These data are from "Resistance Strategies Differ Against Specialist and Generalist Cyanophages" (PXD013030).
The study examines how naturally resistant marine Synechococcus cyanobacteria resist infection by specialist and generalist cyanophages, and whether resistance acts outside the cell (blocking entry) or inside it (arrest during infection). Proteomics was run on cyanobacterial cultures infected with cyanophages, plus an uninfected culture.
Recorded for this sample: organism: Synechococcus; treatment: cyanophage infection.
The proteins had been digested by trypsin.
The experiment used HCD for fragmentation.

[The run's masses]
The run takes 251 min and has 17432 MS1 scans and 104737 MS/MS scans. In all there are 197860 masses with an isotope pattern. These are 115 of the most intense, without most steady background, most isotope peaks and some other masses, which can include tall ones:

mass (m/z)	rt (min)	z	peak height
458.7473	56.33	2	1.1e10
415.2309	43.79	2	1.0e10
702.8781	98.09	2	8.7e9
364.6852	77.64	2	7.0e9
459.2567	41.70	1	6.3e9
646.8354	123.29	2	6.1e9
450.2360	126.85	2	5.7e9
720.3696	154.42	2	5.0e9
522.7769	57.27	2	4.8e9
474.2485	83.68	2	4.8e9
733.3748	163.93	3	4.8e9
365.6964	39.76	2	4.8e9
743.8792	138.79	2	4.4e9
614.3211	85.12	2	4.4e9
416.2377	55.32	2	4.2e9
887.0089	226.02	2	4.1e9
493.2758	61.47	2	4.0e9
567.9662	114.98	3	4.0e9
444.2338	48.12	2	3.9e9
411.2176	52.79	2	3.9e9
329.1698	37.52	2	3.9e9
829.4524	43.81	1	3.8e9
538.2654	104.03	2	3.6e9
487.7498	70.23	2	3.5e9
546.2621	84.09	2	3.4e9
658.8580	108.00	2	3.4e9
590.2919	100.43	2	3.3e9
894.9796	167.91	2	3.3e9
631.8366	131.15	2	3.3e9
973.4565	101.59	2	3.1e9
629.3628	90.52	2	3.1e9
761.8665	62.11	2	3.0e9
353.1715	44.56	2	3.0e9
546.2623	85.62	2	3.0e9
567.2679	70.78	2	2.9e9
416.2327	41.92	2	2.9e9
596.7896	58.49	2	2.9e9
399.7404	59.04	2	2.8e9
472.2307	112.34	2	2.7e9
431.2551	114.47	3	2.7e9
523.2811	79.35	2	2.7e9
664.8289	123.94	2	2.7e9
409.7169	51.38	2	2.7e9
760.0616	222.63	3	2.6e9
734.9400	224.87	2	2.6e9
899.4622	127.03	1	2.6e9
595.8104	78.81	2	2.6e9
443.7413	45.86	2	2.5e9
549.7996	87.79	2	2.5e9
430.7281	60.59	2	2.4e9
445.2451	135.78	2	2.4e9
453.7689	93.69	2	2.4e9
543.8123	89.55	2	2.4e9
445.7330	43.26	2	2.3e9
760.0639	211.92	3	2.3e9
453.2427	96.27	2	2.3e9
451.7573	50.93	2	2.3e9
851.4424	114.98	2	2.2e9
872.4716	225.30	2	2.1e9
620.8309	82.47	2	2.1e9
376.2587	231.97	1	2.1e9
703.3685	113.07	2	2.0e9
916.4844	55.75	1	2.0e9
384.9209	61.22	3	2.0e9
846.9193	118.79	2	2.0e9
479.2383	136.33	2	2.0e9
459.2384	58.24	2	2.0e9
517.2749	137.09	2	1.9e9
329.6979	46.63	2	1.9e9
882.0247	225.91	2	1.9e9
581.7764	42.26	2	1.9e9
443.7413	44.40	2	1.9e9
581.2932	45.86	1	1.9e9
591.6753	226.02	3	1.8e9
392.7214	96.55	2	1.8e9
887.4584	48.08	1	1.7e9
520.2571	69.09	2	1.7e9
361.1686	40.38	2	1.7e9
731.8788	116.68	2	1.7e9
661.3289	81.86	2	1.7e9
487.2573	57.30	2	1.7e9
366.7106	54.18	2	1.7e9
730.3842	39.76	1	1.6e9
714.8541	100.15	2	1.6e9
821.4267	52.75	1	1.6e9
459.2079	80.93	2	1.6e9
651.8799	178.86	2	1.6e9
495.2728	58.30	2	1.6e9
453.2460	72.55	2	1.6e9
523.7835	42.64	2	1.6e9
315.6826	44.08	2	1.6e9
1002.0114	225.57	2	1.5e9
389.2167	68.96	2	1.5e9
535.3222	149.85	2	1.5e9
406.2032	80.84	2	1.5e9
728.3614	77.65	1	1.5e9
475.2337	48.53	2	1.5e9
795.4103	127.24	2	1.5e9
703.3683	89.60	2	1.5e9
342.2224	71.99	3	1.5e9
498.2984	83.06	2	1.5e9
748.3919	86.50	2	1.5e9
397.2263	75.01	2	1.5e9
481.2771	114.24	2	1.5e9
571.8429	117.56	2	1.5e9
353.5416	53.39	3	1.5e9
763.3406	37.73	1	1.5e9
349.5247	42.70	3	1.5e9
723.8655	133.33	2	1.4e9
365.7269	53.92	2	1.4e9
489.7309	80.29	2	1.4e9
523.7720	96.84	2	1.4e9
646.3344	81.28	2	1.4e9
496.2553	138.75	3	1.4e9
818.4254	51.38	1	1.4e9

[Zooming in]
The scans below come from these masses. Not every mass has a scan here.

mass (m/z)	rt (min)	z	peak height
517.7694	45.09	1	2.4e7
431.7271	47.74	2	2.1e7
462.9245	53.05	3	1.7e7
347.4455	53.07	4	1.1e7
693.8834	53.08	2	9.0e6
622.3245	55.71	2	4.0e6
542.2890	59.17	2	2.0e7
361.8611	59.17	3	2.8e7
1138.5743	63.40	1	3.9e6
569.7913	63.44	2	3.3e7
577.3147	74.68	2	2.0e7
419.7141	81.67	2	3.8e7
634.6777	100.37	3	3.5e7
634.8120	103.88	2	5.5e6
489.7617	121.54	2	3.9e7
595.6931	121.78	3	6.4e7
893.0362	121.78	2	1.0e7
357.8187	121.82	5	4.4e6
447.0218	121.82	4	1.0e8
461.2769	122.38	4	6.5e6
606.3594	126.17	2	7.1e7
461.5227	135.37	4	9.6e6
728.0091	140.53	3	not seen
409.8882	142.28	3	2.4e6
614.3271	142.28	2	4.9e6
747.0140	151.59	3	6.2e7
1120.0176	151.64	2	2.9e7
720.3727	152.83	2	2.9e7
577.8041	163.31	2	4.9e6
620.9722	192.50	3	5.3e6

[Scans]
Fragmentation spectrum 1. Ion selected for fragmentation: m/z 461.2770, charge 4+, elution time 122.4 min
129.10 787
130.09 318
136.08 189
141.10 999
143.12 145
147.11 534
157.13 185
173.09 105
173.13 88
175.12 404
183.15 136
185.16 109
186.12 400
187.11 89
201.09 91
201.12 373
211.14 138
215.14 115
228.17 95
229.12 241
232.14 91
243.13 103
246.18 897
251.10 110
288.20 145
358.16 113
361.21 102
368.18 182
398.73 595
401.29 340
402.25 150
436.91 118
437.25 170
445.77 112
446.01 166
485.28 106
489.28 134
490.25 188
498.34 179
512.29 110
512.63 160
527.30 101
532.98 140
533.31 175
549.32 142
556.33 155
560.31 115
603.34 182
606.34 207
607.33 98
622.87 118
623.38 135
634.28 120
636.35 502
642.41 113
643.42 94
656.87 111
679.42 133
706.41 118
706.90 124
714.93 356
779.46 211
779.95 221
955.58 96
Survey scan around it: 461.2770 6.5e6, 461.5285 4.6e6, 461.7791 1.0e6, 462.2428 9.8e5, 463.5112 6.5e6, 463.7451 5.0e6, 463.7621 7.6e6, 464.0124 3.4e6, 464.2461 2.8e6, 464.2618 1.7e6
Identified fragments:
129.10 → y1-H2O
130.09 → y1-NH3
147.11 → y1
186.12 → b1
228.17 → y2-H2O
246.18 → y2
358.16 → internal-LDE
485.28 → b4
490.25 → y4
532.98 → b13³⁺
533.31 → b13³⁺+i
556.33 → b9²⁺
603.34 → y5
622.87 → y10²⁺
623.38 → y10²⁺+i
679.42 → y11²⁺
714.93 → y12²⁺
779.46 → y13²⁺
779.95 → y13²⁺+i
Leading candidate: (+57.02)-KVEAIIRPFKLDEVK
Confidence: moderate, 65%
Lower-ranked matches: K(+57.02)VEAIIRPFKLDEVK [very weak, 20%]
The doubt is over which residue is modified.

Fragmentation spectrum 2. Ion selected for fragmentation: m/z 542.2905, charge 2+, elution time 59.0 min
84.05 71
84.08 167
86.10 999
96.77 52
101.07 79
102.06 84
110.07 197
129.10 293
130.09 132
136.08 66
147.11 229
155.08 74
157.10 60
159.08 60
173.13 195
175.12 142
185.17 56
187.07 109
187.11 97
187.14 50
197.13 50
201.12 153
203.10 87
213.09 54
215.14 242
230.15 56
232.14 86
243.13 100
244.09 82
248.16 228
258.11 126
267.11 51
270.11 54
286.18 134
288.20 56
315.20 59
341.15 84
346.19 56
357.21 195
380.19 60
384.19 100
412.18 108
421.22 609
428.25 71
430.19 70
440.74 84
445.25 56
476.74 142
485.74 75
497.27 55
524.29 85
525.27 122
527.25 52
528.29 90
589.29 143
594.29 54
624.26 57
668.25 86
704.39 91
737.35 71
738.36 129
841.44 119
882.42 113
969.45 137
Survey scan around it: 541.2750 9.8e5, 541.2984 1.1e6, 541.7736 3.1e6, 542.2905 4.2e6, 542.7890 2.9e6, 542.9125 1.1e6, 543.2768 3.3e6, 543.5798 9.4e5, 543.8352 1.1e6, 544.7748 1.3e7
Identified fragments:
84.05 → E-H2O immonium
84.08 → K-NH3 immonium
86.10 → L/I immonium
102.06 → E immonium
110.07 → H immonium
129.10 → y1-H2O
130.09 → y1-NH3
147.11 → y1
173.13 → internal-VT-CO
201.12 → internal-VT
215.14 → a2
230.15 → y2-H2O
243.13 → b2
248.16 → y2
267.11 → internal-EH
380.19 → b3
421.22 → y7²⁺
476.74 → y8-H2O²⁺
485.74 → y8²⁺
624.26 → b5
704.39 → y6
737.35 → b6
841.44 → y7
Leading candidate: LEHEDLVTK
Confidence: very strong, 99%

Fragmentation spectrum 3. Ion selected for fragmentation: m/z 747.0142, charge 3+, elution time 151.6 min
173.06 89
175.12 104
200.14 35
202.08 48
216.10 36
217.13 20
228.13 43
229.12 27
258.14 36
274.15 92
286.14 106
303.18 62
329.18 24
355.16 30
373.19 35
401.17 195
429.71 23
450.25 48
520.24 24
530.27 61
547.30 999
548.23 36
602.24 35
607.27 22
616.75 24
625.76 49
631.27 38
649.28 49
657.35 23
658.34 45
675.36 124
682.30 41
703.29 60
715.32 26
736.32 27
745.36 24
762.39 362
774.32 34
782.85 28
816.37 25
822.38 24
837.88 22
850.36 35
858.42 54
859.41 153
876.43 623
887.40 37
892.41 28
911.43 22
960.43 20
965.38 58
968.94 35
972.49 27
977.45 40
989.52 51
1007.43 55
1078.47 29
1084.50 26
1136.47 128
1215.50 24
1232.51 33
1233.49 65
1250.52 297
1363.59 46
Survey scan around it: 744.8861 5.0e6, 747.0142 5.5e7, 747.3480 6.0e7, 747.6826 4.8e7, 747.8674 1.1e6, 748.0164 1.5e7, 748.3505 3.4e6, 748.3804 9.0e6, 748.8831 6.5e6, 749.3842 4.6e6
Identified fragments: no ion series assigned
Leading candidate: none found

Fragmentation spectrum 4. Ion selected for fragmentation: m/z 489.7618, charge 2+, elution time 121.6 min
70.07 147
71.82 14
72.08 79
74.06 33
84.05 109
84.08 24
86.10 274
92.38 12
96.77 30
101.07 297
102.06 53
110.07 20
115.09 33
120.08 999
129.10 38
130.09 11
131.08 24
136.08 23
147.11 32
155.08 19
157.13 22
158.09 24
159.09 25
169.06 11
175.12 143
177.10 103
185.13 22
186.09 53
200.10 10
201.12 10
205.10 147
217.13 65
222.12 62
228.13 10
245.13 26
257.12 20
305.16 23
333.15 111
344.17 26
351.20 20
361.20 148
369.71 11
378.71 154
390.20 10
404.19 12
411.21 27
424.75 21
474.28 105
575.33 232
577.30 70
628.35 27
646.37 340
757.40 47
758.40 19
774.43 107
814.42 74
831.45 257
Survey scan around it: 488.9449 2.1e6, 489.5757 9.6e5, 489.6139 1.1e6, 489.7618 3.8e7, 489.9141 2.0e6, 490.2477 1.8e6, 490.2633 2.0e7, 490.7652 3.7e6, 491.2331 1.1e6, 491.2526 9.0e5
Identified fragments:
74.06 → T immonium
84.05 → Q-NH3 immonium
86.10 → L/I immonium
101.07 → Q immonium
120.08 → F immonium
158.09 → y1-NH3
159.09 → W immonium
175.12 → y1
177.10 → a2
186.09 → internal-GQ
200.10 → internal-QA
205.10 → b2
257.12 → internal-GQA
305.16 → a3
333.15 → b3
344.17 → y2-NH3
361.20 → y2
378.71 → y6-H2O²⁺
404.19 → b4
474.28 → y3
575.33 → y4
628.35 → y5-H2O
646.37 → y5
757.40 → y6-NH3
758.40 → y6-NH3+i
774.43 → y6
814.42 → y7-NH3
831.45 → y7
Leading candidate: FGQATLWR
Confidence: very strong, 99%

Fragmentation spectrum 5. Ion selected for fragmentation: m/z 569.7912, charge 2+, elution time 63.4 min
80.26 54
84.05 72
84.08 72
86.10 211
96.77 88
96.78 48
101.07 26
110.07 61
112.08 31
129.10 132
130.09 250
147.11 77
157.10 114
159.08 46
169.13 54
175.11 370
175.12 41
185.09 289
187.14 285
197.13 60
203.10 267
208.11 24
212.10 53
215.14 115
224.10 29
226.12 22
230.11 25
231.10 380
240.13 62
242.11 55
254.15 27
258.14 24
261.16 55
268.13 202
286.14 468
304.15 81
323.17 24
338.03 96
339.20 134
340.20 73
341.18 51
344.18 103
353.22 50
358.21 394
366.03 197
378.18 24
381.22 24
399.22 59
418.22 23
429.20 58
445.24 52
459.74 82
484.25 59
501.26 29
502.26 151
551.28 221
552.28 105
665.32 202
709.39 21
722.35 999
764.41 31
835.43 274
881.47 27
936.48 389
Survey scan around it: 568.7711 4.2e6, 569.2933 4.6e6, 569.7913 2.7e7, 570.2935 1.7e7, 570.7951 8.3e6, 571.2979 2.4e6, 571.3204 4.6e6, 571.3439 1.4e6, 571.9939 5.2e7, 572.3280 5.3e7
Identified fragments:
84.08 → K-NH3 immonium
86.10 → L/I immonium
129.10 → y1-H2O
130.09 → y1-NH3
147.11 → y1
175.11 → a2
185.09 → b2-H2O
187.14 → internal-TI-CO
197.13 → internal-TI-H2O
203.10 → b2
212.10 → internal-PN
215.14 → internal-TI
224.10 → internal-GSP-H2O
242.11 → internal-GSP
261.16 → y2
286.14 → b3-H2O
304.15 → b3
340.20 → y3-H2O
341.18 → y3-NH3
358.21 → y3
399.22 → b4-H2O
418.22 → y8²⁺
445.24 → y4
459.74 → y9-H2O²⁺
484.25 → y5-H2O
502.26 → y5
665.32 → y6
722.35 → y7
835.43 → y8
936.48 → y9
Leading candidate: TTTIGYGSPNK
Confidence: very strong, 99%

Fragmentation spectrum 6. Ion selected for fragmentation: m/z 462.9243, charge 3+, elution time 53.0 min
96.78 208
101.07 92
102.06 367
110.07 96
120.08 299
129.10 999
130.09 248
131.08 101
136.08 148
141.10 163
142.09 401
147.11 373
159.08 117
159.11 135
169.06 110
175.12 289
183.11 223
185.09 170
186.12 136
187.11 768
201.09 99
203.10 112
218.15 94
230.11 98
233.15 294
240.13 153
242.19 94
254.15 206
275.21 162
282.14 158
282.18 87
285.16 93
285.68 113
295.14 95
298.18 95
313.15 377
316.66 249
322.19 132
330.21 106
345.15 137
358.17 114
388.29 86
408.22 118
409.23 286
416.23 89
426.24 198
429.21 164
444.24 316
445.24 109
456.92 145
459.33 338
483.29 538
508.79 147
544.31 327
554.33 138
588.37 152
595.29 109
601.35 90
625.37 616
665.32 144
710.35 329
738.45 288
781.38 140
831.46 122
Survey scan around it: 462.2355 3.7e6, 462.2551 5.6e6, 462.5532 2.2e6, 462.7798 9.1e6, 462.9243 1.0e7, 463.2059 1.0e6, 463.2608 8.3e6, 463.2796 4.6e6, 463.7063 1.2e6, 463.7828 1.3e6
Identified fragments:
102.06 → a1
129.10 → y1-H2O
130.09 → y1-NH3
147.11 → y1
159.08 → a2
169.06 → b2-H2O
275.21 → y2
282.14 → b3-H2O
285.68 → y5-H2O²⁺
330.21 → y6²⁺
358.17 → internal-KND
388.29 → y3
429.21 → internal-AKND
456.92 → precursor-H2O³⁺
459.33 → y4
508.79 → y9²⁺
544.31 → y10²⁺
588.37 → y5
710.35 → b7-H2O
781.38 → b8-H2O
Leading candidate: EGIAKNDAEALKK
Confidence: very strong, 99%

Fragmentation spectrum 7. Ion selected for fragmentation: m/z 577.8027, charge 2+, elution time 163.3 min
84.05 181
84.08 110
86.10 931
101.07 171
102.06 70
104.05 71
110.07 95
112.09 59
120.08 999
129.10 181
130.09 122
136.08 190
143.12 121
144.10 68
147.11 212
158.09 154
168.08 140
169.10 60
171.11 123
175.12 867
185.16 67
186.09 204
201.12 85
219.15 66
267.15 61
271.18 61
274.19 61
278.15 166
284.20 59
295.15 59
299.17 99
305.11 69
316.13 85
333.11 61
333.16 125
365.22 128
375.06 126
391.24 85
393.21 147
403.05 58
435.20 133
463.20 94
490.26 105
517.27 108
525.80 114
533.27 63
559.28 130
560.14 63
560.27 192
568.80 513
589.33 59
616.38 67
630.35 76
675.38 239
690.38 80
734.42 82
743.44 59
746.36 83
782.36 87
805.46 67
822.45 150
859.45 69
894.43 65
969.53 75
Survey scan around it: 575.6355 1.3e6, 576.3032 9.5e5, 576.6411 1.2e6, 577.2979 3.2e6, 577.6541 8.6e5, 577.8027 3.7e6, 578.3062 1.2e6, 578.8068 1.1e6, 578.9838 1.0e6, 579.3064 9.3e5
Identified fragments:
84.05 → Q-NH3 immonium
84.08 → K-NH3 immonium
86.10 → L/I immonium
101.07 → a1
104.05 → M immonium
120.08 → F immonium
129.10 → y1-H2O
130.09 → y1-NH3
147.11 → y1
158.09 → a2
168.08 → b2-H2O
186.09 → b2
278.15 → y2
299.17 → internal-GQL
316.13 → b3-NH3
333.16 → b3
391.24 → y3
463.20 → b4-NH3
568.80 → precursor-H2O²⁺
675.38 → y6
746.36 → b7-H2O
822.45 → y7
859.45 → b8-H2O
969.53 → y8
Leading candidate: QGFFVGQLMK
Confidence: very strong, 99%

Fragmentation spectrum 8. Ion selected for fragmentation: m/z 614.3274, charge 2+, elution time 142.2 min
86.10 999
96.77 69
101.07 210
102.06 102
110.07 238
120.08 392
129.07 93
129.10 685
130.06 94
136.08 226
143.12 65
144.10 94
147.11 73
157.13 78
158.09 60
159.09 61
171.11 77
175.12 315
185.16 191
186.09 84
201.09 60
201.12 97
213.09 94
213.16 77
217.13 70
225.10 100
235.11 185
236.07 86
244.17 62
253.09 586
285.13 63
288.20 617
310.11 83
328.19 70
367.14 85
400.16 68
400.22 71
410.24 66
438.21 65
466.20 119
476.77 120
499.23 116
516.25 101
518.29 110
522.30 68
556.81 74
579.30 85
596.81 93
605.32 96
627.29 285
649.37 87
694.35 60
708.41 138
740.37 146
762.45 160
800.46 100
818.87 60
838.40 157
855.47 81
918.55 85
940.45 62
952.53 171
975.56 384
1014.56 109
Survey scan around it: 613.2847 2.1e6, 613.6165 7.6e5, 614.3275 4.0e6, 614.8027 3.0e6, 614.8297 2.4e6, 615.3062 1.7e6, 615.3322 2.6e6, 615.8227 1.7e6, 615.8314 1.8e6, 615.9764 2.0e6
Identified fragments:
86.10 → L/I immonium
110.07 → H immonium
120.08 → F immonium
158.09 → y1-NH3
175.12 → y1
185.16 → internal-VI-CO
213.16 → internal-VI
225.10 → a2
253.09 → b2
288.20 → y2
310.11 → b3
328.19 → internal-VDL
367.14 → b4
438.21 → a5
466.20 → b5
556.81 → y10²⁺
605.32 → precursor-H2O²⁺
649.37 → y5
762.45 → y6
918.55 → y8
940.45 → b9
975.56 → y9
Leading candidate: DHGGVIFVDLR
Confidence: very strong, 99%

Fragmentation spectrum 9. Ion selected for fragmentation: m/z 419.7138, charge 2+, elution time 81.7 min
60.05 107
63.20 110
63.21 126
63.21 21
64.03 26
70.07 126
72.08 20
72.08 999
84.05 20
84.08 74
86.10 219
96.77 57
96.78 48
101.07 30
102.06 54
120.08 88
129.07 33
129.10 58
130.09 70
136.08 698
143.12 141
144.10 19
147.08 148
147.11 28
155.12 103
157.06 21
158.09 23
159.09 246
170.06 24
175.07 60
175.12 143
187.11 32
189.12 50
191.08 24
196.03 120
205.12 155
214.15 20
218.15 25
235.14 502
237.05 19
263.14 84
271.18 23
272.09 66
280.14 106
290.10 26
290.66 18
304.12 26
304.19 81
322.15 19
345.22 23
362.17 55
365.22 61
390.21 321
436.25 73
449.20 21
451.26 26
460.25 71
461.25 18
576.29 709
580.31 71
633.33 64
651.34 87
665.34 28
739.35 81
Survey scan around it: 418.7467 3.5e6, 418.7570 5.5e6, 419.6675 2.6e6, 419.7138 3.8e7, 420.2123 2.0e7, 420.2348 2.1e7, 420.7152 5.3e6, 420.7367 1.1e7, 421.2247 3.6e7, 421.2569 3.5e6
Identified fragments:
72.08 → V immonium
136.08 → Y immonium
158.09 → y1-NH3
159.09 → W immonium
175.12 → y1
235.14 → a2
263.14 → b2
280.14 → y5-NH3²⁺
390.21 → y4
576.29 → y5
739.35 → y6
Leading candidate: VYWGTGR
Confidence: very strong, 98%

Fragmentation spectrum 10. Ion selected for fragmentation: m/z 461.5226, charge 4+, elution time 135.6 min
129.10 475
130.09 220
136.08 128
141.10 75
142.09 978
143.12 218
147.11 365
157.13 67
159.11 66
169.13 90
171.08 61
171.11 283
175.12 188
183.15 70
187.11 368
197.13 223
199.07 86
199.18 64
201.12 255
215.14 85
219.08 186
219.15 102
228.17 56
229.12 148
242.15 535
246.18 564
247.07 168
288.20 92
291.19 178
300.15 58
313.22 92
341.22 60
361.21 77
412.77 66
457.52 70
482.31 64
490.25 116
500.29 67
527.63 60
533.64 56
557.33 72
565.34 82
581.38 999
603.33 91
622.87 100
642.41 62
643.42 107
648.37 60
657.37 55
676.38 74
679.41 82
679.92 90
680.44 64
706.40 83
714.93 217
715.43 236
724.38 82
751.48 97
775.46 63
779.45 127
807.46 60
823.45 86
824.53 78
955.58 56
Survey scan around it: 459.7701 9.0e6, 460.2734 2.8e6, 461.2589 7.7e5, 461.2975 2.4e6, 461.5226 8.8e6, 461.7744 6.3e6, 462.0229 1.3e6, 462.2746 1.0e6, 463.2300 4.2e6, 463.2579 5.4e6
Identified fragments:
129.10 → y1-H2O
130.09 → y1-NH3
147.11 → y1
159.11 → a1
228.17 → y2-H2O
246.18 → y2
300.15 → internal-VEA
490.25 → y4
557.33 → y9-H2O²⁺
603.33 → y5
622.87 → y10²⁺
679.41 → y11²⁺
679.92 → y11²⁺+i
714.93 → y12²⁺
715.43 → y12²⁺+i
779.45 → y13²⁺
Leading candidate: K(+58.01)VEAIIRPFKLDEVK
Confidence: moderate, 75%

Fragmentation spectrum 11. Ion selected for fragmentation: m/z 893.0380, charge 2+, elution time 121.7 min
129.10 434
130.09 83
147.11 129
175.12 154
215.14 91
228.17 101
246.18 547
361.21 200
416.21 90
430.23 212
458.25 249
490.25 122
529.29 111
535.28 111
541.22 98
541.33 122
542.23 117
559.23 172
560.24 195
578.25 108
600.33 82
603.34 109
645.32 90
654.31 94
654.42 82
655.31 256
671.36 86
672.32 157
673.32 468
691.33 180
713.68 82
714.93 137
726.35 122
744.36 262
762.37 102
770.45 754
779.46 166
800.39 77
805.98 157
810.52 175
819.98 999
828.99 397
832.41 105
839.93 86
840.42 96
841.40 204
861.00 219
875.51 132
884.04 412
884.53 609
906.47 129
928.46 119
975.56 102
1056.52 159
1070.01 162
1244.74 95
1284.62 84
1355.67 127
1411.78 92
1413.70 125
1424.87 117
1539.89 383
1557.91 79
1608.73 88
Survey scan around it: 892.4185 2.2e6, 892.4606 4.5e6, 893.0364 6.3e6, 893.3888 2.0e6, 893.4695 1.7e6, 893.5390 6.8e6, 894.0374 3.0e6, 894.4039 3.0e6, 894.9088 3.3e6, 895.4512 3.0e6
Identified fragments:
129.10 → y1-H2O
130.09 → y1-NH3
147.11 → y1
228.17 → b2
246.18 → y2
490.25 → y4
541.33 → b5
603.34 → y5
654.42 → b6
714.93 → y12²⁺
770.45 → b13²⁺
779.46 → y13²⁺
810.52 → b7
819.98 → b14²⁺
828.99 → y14²⁺
884.04 → precursor-H2O²⁺
884.53 → precursor-H2O²⁺+i
975.56 → y8
1244.74 → y10
1539.89 → b13
1557.91 → y13
Leading candidate: KVEAIIRPFKLDEVK
Confidence: moderate, 65%
Lower-ranked matches: KVEAIIRPFKLEDVK [very weak, 30%]
The peaks leave doubt about the order of one residue pair.

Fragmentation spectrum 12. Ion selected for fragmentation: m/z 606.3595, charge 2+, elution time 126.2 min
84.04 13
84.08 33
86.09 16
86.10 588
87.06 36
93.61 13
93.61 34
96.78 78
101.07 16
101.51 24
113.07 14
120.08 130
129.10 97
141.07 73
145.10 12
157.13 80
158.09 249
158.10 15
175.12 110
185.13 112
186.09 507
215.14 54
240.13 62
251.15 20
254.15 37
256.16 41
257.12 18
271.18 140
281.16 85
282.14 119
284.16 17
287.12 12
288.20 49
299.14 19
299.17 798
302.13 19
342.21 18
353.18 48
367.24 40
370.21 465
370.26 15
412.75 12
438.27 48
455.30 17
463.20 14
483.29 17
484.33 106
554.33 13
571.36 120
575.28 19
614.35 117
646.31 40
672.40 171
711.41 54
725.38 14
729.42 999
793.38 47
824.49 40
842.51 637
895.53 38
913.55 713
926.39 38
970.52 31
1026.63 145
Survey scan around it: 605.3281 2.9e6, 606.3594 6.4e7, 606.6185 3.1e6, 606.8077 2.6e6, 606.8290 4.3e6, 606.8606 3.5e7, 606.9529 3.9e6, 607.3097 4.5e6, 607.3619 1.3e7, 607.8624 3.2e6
Identified fragments:
86.10 → L/I immonium
87.06 → a1
157.13 → internal-AL-CO
158.09 → a2
175.12 → y1
185.13 → internal-AL
186.09 → b2
256.16 → internal-ALA
271.18 → a3
281.16 → b3-H2O
282.14 → b3-NH3
299.17 → b3
342.21 → a4
353.18 → b4-NH3
370.21 → b4
412.75 → y8-H2O²⁺
455.30 → a5
483.29 → b5
484.33 → y4
554.33 → y5-NH3
571.36 → y5
672.40 → y6
711.41 → y7-H2O
729.42 → y7
842.51 → y8
895.53 → y9-H2O
913.55 → y9
1026.63 → y10
Leading candidate: NALALGTSPIVR
Confidence: weak, 50%
Lower-ranked matches: NALALGTSPLVR [very weak, 25%]; NAIALGTSPIVR [very weak, 25%]
The I/L forms fit the peaks equally well.

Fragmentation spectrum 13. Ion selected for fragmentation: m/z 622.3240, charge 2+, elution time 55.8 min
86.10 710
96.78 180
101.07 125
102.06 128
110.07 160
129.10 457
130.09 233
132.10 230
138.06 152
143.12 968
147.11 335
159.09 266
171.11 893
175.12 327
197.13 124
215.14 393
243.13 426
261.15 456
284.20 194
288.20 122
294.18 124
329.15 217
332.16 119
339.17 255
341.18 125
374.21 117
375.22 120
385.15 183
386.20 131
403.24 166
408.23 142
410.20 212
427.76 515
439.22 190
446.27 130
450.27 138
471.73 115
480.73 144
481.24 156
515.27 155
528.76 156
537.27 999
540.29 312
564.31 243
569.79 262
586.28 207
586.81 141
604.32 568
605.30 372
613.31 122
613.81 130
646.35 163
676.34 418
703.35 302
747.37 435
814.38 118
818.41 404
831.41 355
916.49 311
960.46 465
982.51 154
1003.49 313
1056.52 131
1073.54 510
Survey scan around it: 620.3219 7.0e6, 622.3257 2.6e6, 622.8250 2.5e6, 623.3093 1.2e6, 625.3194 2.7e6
Identified fragments:
86.10 → L/I immonium
101.07 → Q immonium
102.06 → E immonium
110.07 → H immonium
129.10 → y1-H2O
130.09 → y1-NH3
143.12 → a2
147.11 → y1
171.11 → b2
215.14 → internal-LE-CO
243.13 → internal-LE
284.20 → b3
386.20 → y3-NH3
471.73 → y7-H2O²⁺
480.73 → y7²⁺
481.24 → y7²⁺+i
528.76 → y8-NH3²⁺
537.27 → y8²⁺
540.29 → y4
586.81 → y9²⁺
613.81 → precursor-NH3²⁺
703.35 → y5
814.38 → y6-NH3
831.41 → y6
960.46 → y7
1056.52 → y8-NH3
1073.54 → y8
Leading candidate: AVLEQYHQQK
Confidence: very strong, 99%

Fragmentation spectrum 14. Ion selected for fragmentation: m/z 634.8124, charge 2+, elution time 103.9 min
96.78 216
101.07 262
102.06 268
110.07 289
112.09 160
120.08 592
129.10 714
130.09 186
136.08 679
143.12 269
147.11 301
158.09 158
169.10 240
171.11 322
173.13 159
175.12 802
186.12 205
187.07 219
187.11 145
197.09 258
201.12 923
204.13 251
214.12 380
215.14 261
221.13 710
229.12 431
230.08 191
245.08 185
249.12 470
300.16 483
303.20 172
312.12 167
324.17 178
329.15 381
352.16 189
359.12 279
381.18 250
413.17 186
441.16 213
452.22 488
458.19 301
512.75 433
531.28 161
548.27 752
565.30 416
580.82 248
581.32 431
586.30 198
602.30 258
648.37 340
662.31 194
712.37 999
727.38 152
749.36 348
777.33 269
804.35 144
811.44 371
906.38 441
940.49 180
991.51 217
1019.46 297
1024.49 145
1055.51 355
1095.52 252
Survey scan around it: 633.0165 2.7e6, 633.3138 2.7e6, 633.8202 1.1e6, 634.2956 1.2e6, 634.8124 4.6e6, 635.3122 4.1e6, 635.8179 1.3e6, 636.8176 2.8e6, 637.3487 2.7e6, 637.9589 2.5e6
Identified fragments:
102.06 → E immonium
120.08 → F immonium
129.10 → y1-H2O
130.09 → y1-NH3
147.11 → y1
186.12 → a2
197.09 → b2-NH3
214.12 → b2
312.12 → b3-NH3
329.15 → b3
359.12 → internal-NDE
381.18 → y3
441.16 → b4-NH3
452.22 → y4
458.19 → b4
565.30 → y5
648.37 → y6-CH4SO
712.37 → y6
811.44 → y7
940.49 → y8
991.51 → y9-CH4SO
1055.51 → y9
Leading candidate: VNDEVFIAM(+15.99)SK
Confidence: very strong, 99%

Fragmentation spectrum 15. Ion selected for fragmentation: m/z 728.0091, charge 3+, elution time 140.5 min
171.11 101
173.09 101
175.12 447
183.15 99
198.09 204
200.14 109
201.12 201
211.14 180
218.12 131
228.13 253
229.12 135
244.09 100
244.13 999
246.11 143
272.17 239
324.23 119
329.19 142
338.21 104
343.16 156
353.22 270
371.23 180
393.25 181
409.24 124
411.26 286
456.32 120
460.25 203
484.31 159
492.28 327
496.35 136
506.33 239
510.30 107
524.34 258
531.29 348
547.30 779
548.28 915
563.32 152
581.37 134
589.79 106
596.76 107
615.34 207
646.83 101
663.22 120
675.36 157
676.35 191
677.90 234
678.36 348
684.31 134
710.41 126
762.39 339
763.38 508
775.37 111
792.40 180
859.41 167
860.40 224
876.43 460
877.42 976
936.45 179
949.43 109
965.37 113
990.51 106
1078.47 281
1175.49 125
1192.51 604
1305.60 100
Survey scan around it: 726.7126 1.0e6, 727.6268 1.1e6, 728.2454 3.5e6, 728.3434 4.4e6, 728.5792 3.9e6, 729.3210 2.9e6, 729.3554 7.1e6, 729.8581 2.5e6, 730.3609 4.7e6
Identified fragments:
175.12 → y1
200.14 → a3
228.13 → b3
343.16 → b4
548.28 → y4
596.76 → b11²⁺
676.35 → y5
763.38 → y6
859.41 → y7-H2O
860.40 → y7-NH3
877.42 → y7
949.43 → b9
990.51 → y8
1078.47 → b10
1175.49 → b11-NH3
1192.51 → b11
1305.60 → b12
Leading candidate: GGLDFTKDDENINSQPFQ(+0.98)R
Confidence: weak, 45%
Lower-ranked matches: GGLDFTKDDENINSQ(+0.98)PFQR [weak, 40%]; GGLDFTKDDENIN(+0.98)SQPFQR [very weak, 10%]
The doubt is over which residue is modified.

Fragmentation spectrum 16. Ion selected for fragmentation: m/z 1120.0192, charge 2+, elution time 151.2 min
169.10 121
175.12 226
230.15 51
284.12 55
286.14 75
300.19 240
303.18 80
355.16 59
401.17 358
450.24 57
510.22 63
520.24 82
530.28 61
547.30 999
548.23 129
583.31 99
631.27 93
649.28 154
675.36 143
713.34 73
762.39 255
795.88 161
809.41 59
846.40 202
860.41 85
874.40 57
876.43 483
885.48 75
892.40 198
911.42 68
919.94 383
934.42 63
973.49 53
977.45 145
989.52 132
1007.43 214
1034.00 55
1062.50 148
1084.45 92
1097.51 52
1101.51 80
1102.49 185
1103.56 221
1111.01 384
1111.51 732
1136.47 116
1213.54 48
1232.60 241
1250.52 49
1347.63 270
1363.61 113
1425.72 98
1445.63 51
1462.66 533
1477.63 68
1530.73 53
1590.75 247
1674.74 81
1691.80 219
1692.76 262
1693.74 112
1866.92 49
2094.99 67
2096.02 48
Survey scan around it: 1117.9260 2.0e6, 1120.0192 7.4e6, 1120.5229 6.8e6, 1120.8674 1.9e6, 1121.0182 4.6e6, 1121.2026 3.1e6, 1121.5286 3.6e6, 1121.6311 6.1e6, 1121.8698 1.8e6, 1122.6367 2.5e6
Identified fragments: no ion series assigned
Leading candidate: unidentified

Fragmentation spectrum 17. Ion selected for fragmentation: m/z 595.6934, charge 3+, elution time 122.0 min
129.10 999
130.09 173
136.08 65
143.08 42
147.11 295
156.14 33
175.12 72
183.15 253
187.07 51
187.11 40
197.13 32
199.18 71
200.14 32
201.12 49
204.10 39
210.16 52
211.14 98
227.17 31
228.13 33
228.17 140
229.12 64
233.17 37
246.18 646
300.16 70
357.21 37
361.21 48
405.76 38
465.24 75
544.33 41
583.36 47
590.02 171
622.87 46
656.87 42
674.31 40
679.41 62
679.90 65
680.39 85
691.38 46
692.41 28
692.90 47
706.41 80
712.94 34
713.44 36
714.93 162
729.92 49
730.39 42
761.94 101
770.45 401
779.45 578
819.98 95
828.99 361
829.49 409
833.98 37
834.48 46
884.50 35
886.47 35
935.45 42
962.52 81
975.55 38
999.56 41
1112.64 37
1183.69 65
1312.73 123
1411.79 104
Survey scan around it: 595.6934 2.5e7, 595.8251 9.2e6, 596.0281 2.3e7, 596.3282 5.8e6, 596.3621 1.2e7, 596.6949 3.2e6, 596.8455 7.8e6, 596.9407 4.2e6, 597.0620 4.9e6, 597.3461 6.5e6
Identified fragments:
129.10 → y1-H2O
130.09 → y1-NH3
147.11 → y1
199.18 → internal-II-CO
201.12 → internal-VE-CO
210.16 → b2-H2O
211.14 → b2-NH3
227.17 → internal-II
228.17 → b2
229.12 → internal-VE
246.18 → y2
300.16 → internal-VEA
357.21 → b3
405.76 → b7²⁺
583.36 → b10-NH3²⁺
590.02 → precursor-NH3³⁺
622.87 → y10²⁺
679.41 → y11²⁺
714.93 → y12²⁺
730.39 → internal-PFKLDE
761.94 → b13-NH3²⁺
770.45 → b13²⁺
779.45 → y13²⁺
819.98 → b14²⁺
828.99 → y14²⁺
829.49 → y14²⁺+i
975.55 → y8
Leading candidate: KVEAIIRPFKLDEVK
Confidence: strong, 90%
Lower-ranked matches: KVEAIIRPFKLEDVK [very weak, 5%]
The peaks leave doubt about the order of one residue pair.

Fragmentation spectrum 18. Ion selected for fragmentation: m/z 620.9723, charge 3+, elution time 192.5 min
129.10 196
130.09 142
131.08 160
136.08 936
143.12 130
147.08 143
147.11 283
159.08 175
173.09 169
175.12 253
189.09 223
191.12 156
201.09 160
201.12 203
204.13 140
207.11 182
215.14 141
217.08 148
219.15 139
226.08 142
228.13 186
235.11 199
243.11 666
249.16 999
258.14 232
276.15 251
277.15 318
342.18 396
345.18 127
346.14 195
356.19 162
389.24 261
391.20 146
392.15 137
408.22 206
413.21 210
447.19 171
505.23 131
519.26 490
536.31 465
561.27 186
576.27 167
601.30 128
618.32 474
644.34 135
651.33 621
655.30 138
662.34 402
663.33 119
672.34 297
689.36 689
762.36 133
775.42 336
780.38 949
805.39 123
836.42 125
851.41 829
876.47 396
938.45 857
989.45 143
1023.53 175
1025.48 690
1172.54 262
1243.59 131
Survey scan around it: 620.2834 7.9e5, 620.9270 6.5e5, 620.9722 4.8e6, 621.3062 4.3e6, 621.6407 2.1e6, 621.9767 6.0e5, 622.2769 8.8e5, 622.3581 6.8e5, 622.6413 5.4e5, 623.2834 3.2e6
Identified fragments:
129.10 → y1-H2O
130.09 → y1-NH3
131.08 → internal-SA-CO
136.08 → Y immonium
147.11 → y1
159.08 → internal-SA
173.09 → internal-AE-CO
201.09 → internal-AE
207.11 → internal-FS-CO
228.13 → internal-IN
235.11 → internal-FS
243.11 → internal-NQ
249.16 → a2
258.14 → y2-H2O
276.15 → y2
277.15 → b2
342.18 → internal-NQV
356.19 → internal-INQ
389.24 → y3
391.20 → b3
392.15 → internal-EDF
413.21 → internal-NQVA
505.23 → internal-EDFL
519.26 → b4
536.31 → y4
601.30 → b5-NH3
618.32 → b5
651.33 → y5
672.34 → b6-NH3
689.36 → b6
762.36 → y6-H2O
780.38 → y6
836.42 → b7
851.41 → y7
938.45 → y8
1025.48 → y9
1172.54 → y10
1243.59 → y11
Leading candidate: YINQVAFSSAEDFLEK
Confidence: strong, 95%

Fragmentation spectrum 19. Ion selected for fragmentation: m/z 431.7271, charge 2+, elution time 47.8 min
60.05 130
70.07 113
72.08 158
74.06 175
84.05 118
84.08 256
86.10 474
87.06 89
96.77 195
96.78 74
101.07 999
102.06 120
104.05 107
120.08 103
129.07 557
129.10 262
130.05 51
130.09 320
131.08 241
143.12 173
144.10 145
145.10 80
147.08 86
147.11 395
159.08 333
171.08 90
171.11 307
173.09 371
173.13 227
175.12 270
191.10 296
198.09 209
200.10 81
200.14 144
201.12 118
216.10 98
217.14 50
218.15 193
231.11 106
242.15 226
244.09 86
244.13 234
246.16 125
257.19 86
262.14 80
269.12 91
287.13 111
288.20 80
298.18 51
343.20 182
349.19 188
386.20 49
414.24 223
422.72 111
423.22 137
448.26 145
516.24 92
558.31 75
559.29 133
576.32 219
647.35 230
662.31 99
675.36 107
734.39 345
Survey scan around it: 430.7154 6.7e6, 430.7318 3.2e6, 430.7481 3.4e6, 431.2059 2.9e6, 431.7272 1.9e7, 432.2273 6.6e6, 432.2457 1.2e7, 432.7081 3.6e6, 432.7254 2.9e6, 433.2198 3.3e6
Identified fragments:
60.05 → S immonium
72.08 → V immonium
84.05 → Q-NH3 immonium
84.08 → K-NH3 immonium
101.07 → a2
104.05 → M immonium
129.07 → b2
129.10 → y1-H2O
130.09 → y1-NH3
131.08 → internal-AS-CO
147.11 → y1
159.08 → internal-AS
198.09 → b3-H2O
200.10 → internal-AQ
200.14 → y2-H2O
201.12 → y2-NH3
216.10 → b3
218.15 → y2
231.11 → internal-VM
269.12 → b4-H2O
287.13 → b4
349.19 → y3
386.20 → internal-SAQV
422.72 → precursor-H2O²⁺
423.22 → precursor-NH3²⁺
448.26 → y4
559.29 → y5-NH3
576.32 → y5
647.35 → y6
734.39 → y7
Leading candidate: GASAQVMAK
Confidence: very strong, 99%

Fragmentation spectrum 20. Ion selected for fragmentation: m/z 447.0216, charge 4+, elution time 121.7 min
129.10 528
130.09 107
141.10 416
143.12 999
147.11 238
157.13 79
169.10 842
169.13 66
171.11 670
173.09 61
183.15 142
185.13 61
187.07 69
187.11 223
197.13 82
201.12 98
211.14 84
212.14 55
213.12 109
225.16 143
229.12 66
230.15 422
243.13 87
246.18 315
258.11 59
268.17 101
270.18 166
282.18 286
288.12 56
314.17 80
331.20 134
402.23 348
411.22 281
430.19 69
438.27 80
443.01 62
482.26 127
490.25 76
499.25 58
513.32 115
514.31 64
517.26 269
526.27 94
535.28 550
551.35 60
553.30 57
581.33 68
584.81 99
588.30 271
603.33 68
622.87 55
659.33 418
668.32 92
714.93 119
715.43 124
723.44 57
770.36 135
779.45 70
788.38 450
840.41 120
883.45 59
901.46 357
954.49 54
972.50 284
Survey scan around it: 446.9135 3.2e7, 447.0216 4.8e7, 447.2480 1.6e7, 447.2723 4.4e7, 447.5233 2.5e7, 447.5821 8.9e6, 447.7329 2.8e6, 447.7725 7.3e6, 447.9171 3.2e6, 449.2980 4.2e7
The same neutral mass as scan 17, at another charge and at about the same time. The peaks in common include that scan's y1, y2, y10²⁺, y12²⁺ and y13²⁺.
Identified fragments:
129.10 → y1-H2O
130.09 → y1-NH3
147.11 → y1
211.14 → b2-NH3
246.18 → y2
411.22 → b4-NH3
490.25 → y4
603.33 → y5
622.87 → y10²⁺
714.93 → y12²⁺
715.43 → y12²⁺+i
779.45 → y13²⁺
Leading candidate: KVEAIIRPFKLDEVK
Confidence: strong, 90%

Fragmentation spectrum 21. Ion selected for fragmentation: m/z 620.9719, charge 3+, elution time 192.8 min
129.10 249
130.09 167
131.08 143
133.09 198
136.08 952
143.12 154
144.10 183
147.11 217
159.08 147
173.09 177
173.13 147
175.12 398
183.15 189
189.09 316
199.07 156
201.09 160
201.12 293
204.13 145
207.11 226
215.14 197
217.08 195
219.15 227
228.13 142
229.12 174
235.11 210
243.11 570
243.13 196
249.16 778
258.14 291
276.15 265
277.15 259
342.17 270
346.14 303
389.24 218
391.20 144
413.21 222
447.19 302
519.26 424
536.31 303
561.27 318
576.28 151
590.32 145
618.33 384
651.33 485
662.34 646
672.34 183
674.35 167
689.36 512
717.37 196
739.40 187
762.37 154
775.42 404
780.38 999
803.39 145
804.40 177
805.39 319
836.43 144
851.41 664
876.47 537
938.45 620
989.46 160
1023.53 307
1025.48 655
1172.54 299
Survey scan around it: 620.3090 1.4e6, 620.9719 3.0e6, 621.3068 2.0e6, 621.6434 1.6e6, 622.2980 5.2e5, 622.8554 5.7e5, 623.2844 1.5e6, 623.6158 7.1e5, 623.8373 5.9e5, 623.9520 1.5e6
The same precursor as scan 18 and at about the same time. The peaks in common include scan 18's y3, y4, y5, y6, y7, y8, y9 and y10.
Identified fragments:
129.10 → y1-H2O
130.09 → y1-NH3
131.08 → internal-SA-CO
136.08 → Y immonium
147.11 → y1
159.08 → internal-SA
173.09 → internal-AE-CO
201.09 → internal-AE
207.11 → internal-FS-CO
215.14 → internal-LE-CO
228.13 → internal-IN
235.11 → internal-FS
243.11 → internal-NQ
243.13 → internal-LE
249.16 → a2
258.14 → y2-H2O
276.15 → y2
277.15 → b2
342.17 → internal-NQV
389.24 → y3
391.20 → b3
413.21 → internal-NQVA
519.26 → b4
536.31 → y4
590.32 → a5
618.33 → b5
651.33 → y5
672.34 → b6-NH3
689.36 → b6
762.37 → y6-H2O
780.38 → y6
836.43 → b7
851.41 → y7
938.45 → y8
1025.48 → y9
1172.54 → y10
Leading candidate: YINQVAFSSAEDFLEK
Confidence: strong, 95%

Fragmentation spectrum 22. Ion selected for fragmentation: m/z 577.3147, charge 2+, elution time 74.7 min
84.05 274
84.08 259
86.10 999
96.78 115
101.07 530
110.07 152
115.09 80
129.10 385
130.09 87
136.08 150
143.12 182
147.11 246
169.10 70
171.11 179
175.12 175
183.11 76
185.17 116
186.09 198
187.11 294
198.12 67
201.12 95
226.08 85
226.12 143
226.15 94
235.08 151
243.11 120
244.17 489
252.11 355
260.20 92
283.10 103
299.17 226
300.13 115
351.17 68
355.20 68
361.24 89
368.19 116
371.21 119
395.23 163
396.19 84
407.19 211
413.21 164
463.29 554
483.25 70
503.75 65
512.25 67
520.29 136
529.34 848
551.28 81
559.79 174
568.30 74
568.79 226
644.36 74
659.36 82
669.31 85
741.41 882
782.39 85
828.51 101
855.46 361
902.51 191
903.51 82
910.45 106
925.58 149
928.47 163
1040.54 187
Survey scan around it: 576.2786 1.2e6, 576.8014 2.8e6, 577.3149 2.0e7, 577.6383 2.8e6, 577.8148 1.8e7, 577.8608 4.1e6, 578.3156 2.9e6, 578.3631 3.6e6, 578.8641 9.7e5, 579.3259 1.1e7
Identified fragments: no ion series assigned
Leading candidate: unidentified

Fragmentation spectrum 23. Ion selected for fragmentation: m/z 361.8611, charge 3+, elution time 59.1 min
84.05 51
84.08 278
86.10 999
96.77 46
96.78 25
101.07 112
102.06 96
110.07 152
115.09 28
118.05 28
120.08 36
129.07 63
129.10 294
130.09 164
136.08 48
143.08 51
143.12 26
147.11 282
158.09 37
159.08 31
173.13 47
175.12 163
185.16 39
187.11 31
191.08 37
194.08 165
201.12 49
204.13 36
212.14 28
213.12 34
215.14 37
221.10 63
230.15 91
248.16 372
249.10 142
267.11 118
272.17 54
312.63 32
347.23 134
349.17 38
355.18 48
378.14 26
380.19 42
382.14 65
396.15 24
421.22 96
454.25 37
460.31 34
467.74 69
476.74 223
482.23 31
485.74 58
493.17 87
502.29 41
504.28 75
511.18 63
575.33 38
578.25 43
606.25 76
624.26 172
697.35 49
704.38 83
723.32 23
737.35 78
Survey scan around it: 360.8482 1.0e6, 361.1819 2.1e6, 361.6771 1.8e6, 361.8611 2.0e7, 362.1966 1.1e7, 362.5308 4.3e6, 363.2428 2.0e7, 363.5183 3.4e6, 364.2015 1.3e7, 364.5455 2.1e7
Same neutral mass as scan 2, at another charge and at about the same time. Recurring here: scan 2's b3, b5, b6, y1, y2, y6, y7²⁺ and y8²⁺.
Identified fragments:
84.05 → E-H2O immonium
84.08 → K-NH3 immonium
86.10 → L/I immonium
102.06 → E immonium
110.07 → H immonium
129.10 → y1-H2O
130.09 → y1-NH3
147.11 → y1
173.13 → internal-VT-CO
201.12 → internal-VT
215.14 → a2
230.15 → y2-H2O
248.16 → y2
249.10 → internal-EH-H2O
267.11 → internal-EH
312.63 → b5²⁺
347.23 → y3
378.14 → internal-EHE-H2O
380.19 → b3
382.14 → internal-HED
396.15 → internal-EHE
421.22 → y7²⁺
460.31 → y4
476.74 → y8-H2O²⁺
485.74 → y8²⁺
511.18 → internal-EHED
575.33 → y5
606.25 → b5-H2O
624.26 → b5
704.38 → y6
737.35 → b6
Leading candidate: LEHEDLVTK
Confidence: very strong, 99%

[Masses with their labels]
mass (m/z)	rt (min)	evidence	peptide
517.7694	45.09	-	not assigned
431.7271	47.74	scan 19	GASAQVMAK
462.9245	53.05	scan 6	EGIAKNDAEALKK
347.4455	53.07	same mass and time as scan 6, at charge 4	EGIAKNDAEALKK
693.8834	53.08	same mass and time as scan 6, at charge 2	EGIAKNDAEALKK
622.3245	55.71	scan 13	AVLEQYHQQK
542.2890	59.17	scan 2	LEHEDLVTK
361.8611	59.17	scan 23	LEHEDLVTK
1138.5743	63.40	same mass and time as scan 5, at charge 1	TTTIGYGSPNK
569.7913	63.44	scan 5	TTTIGYGSPNK
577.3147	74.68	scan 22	not assigned
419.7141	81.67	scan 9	VYWGTGR
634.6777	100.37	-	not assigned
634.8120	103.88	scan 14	VNDEVFIAM(+15.99)SK
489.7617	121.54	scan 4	FGQATLWR
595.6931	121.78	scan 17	KVEAIIRPFKLDEVK
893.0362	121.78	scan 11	KVEAIIRPFKLDEVK (uncertain)
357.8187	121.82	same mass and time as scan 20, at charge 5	KVEAIIRPFKLDEVK
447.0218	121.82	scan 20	KVEAIIRPFKLDEVK
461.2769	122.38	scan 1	(+57.02)-KVEAIIRPFKLDEVK (site uncertain)
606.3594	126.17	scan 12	NALALGTSPIVR (I or L uncertain)
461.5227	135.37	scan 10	K(+58.01)VEAIIRPFKLDEVK (uncertain)
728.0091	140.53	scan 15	GGLDFTKDDENINSQPFQ(+0.98)R (site uncertain)
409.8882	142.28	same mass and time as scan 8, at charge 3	DHGGVIFVDLR
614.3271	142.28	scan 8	DHGGVIFVDLR
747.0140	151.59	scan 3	not assigned
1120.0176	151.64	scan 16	not assigned
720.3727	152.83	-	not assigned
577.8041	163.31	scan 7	QGFFVGQLMK
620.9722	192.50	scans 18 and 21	YINQVAFSSAEDFLEK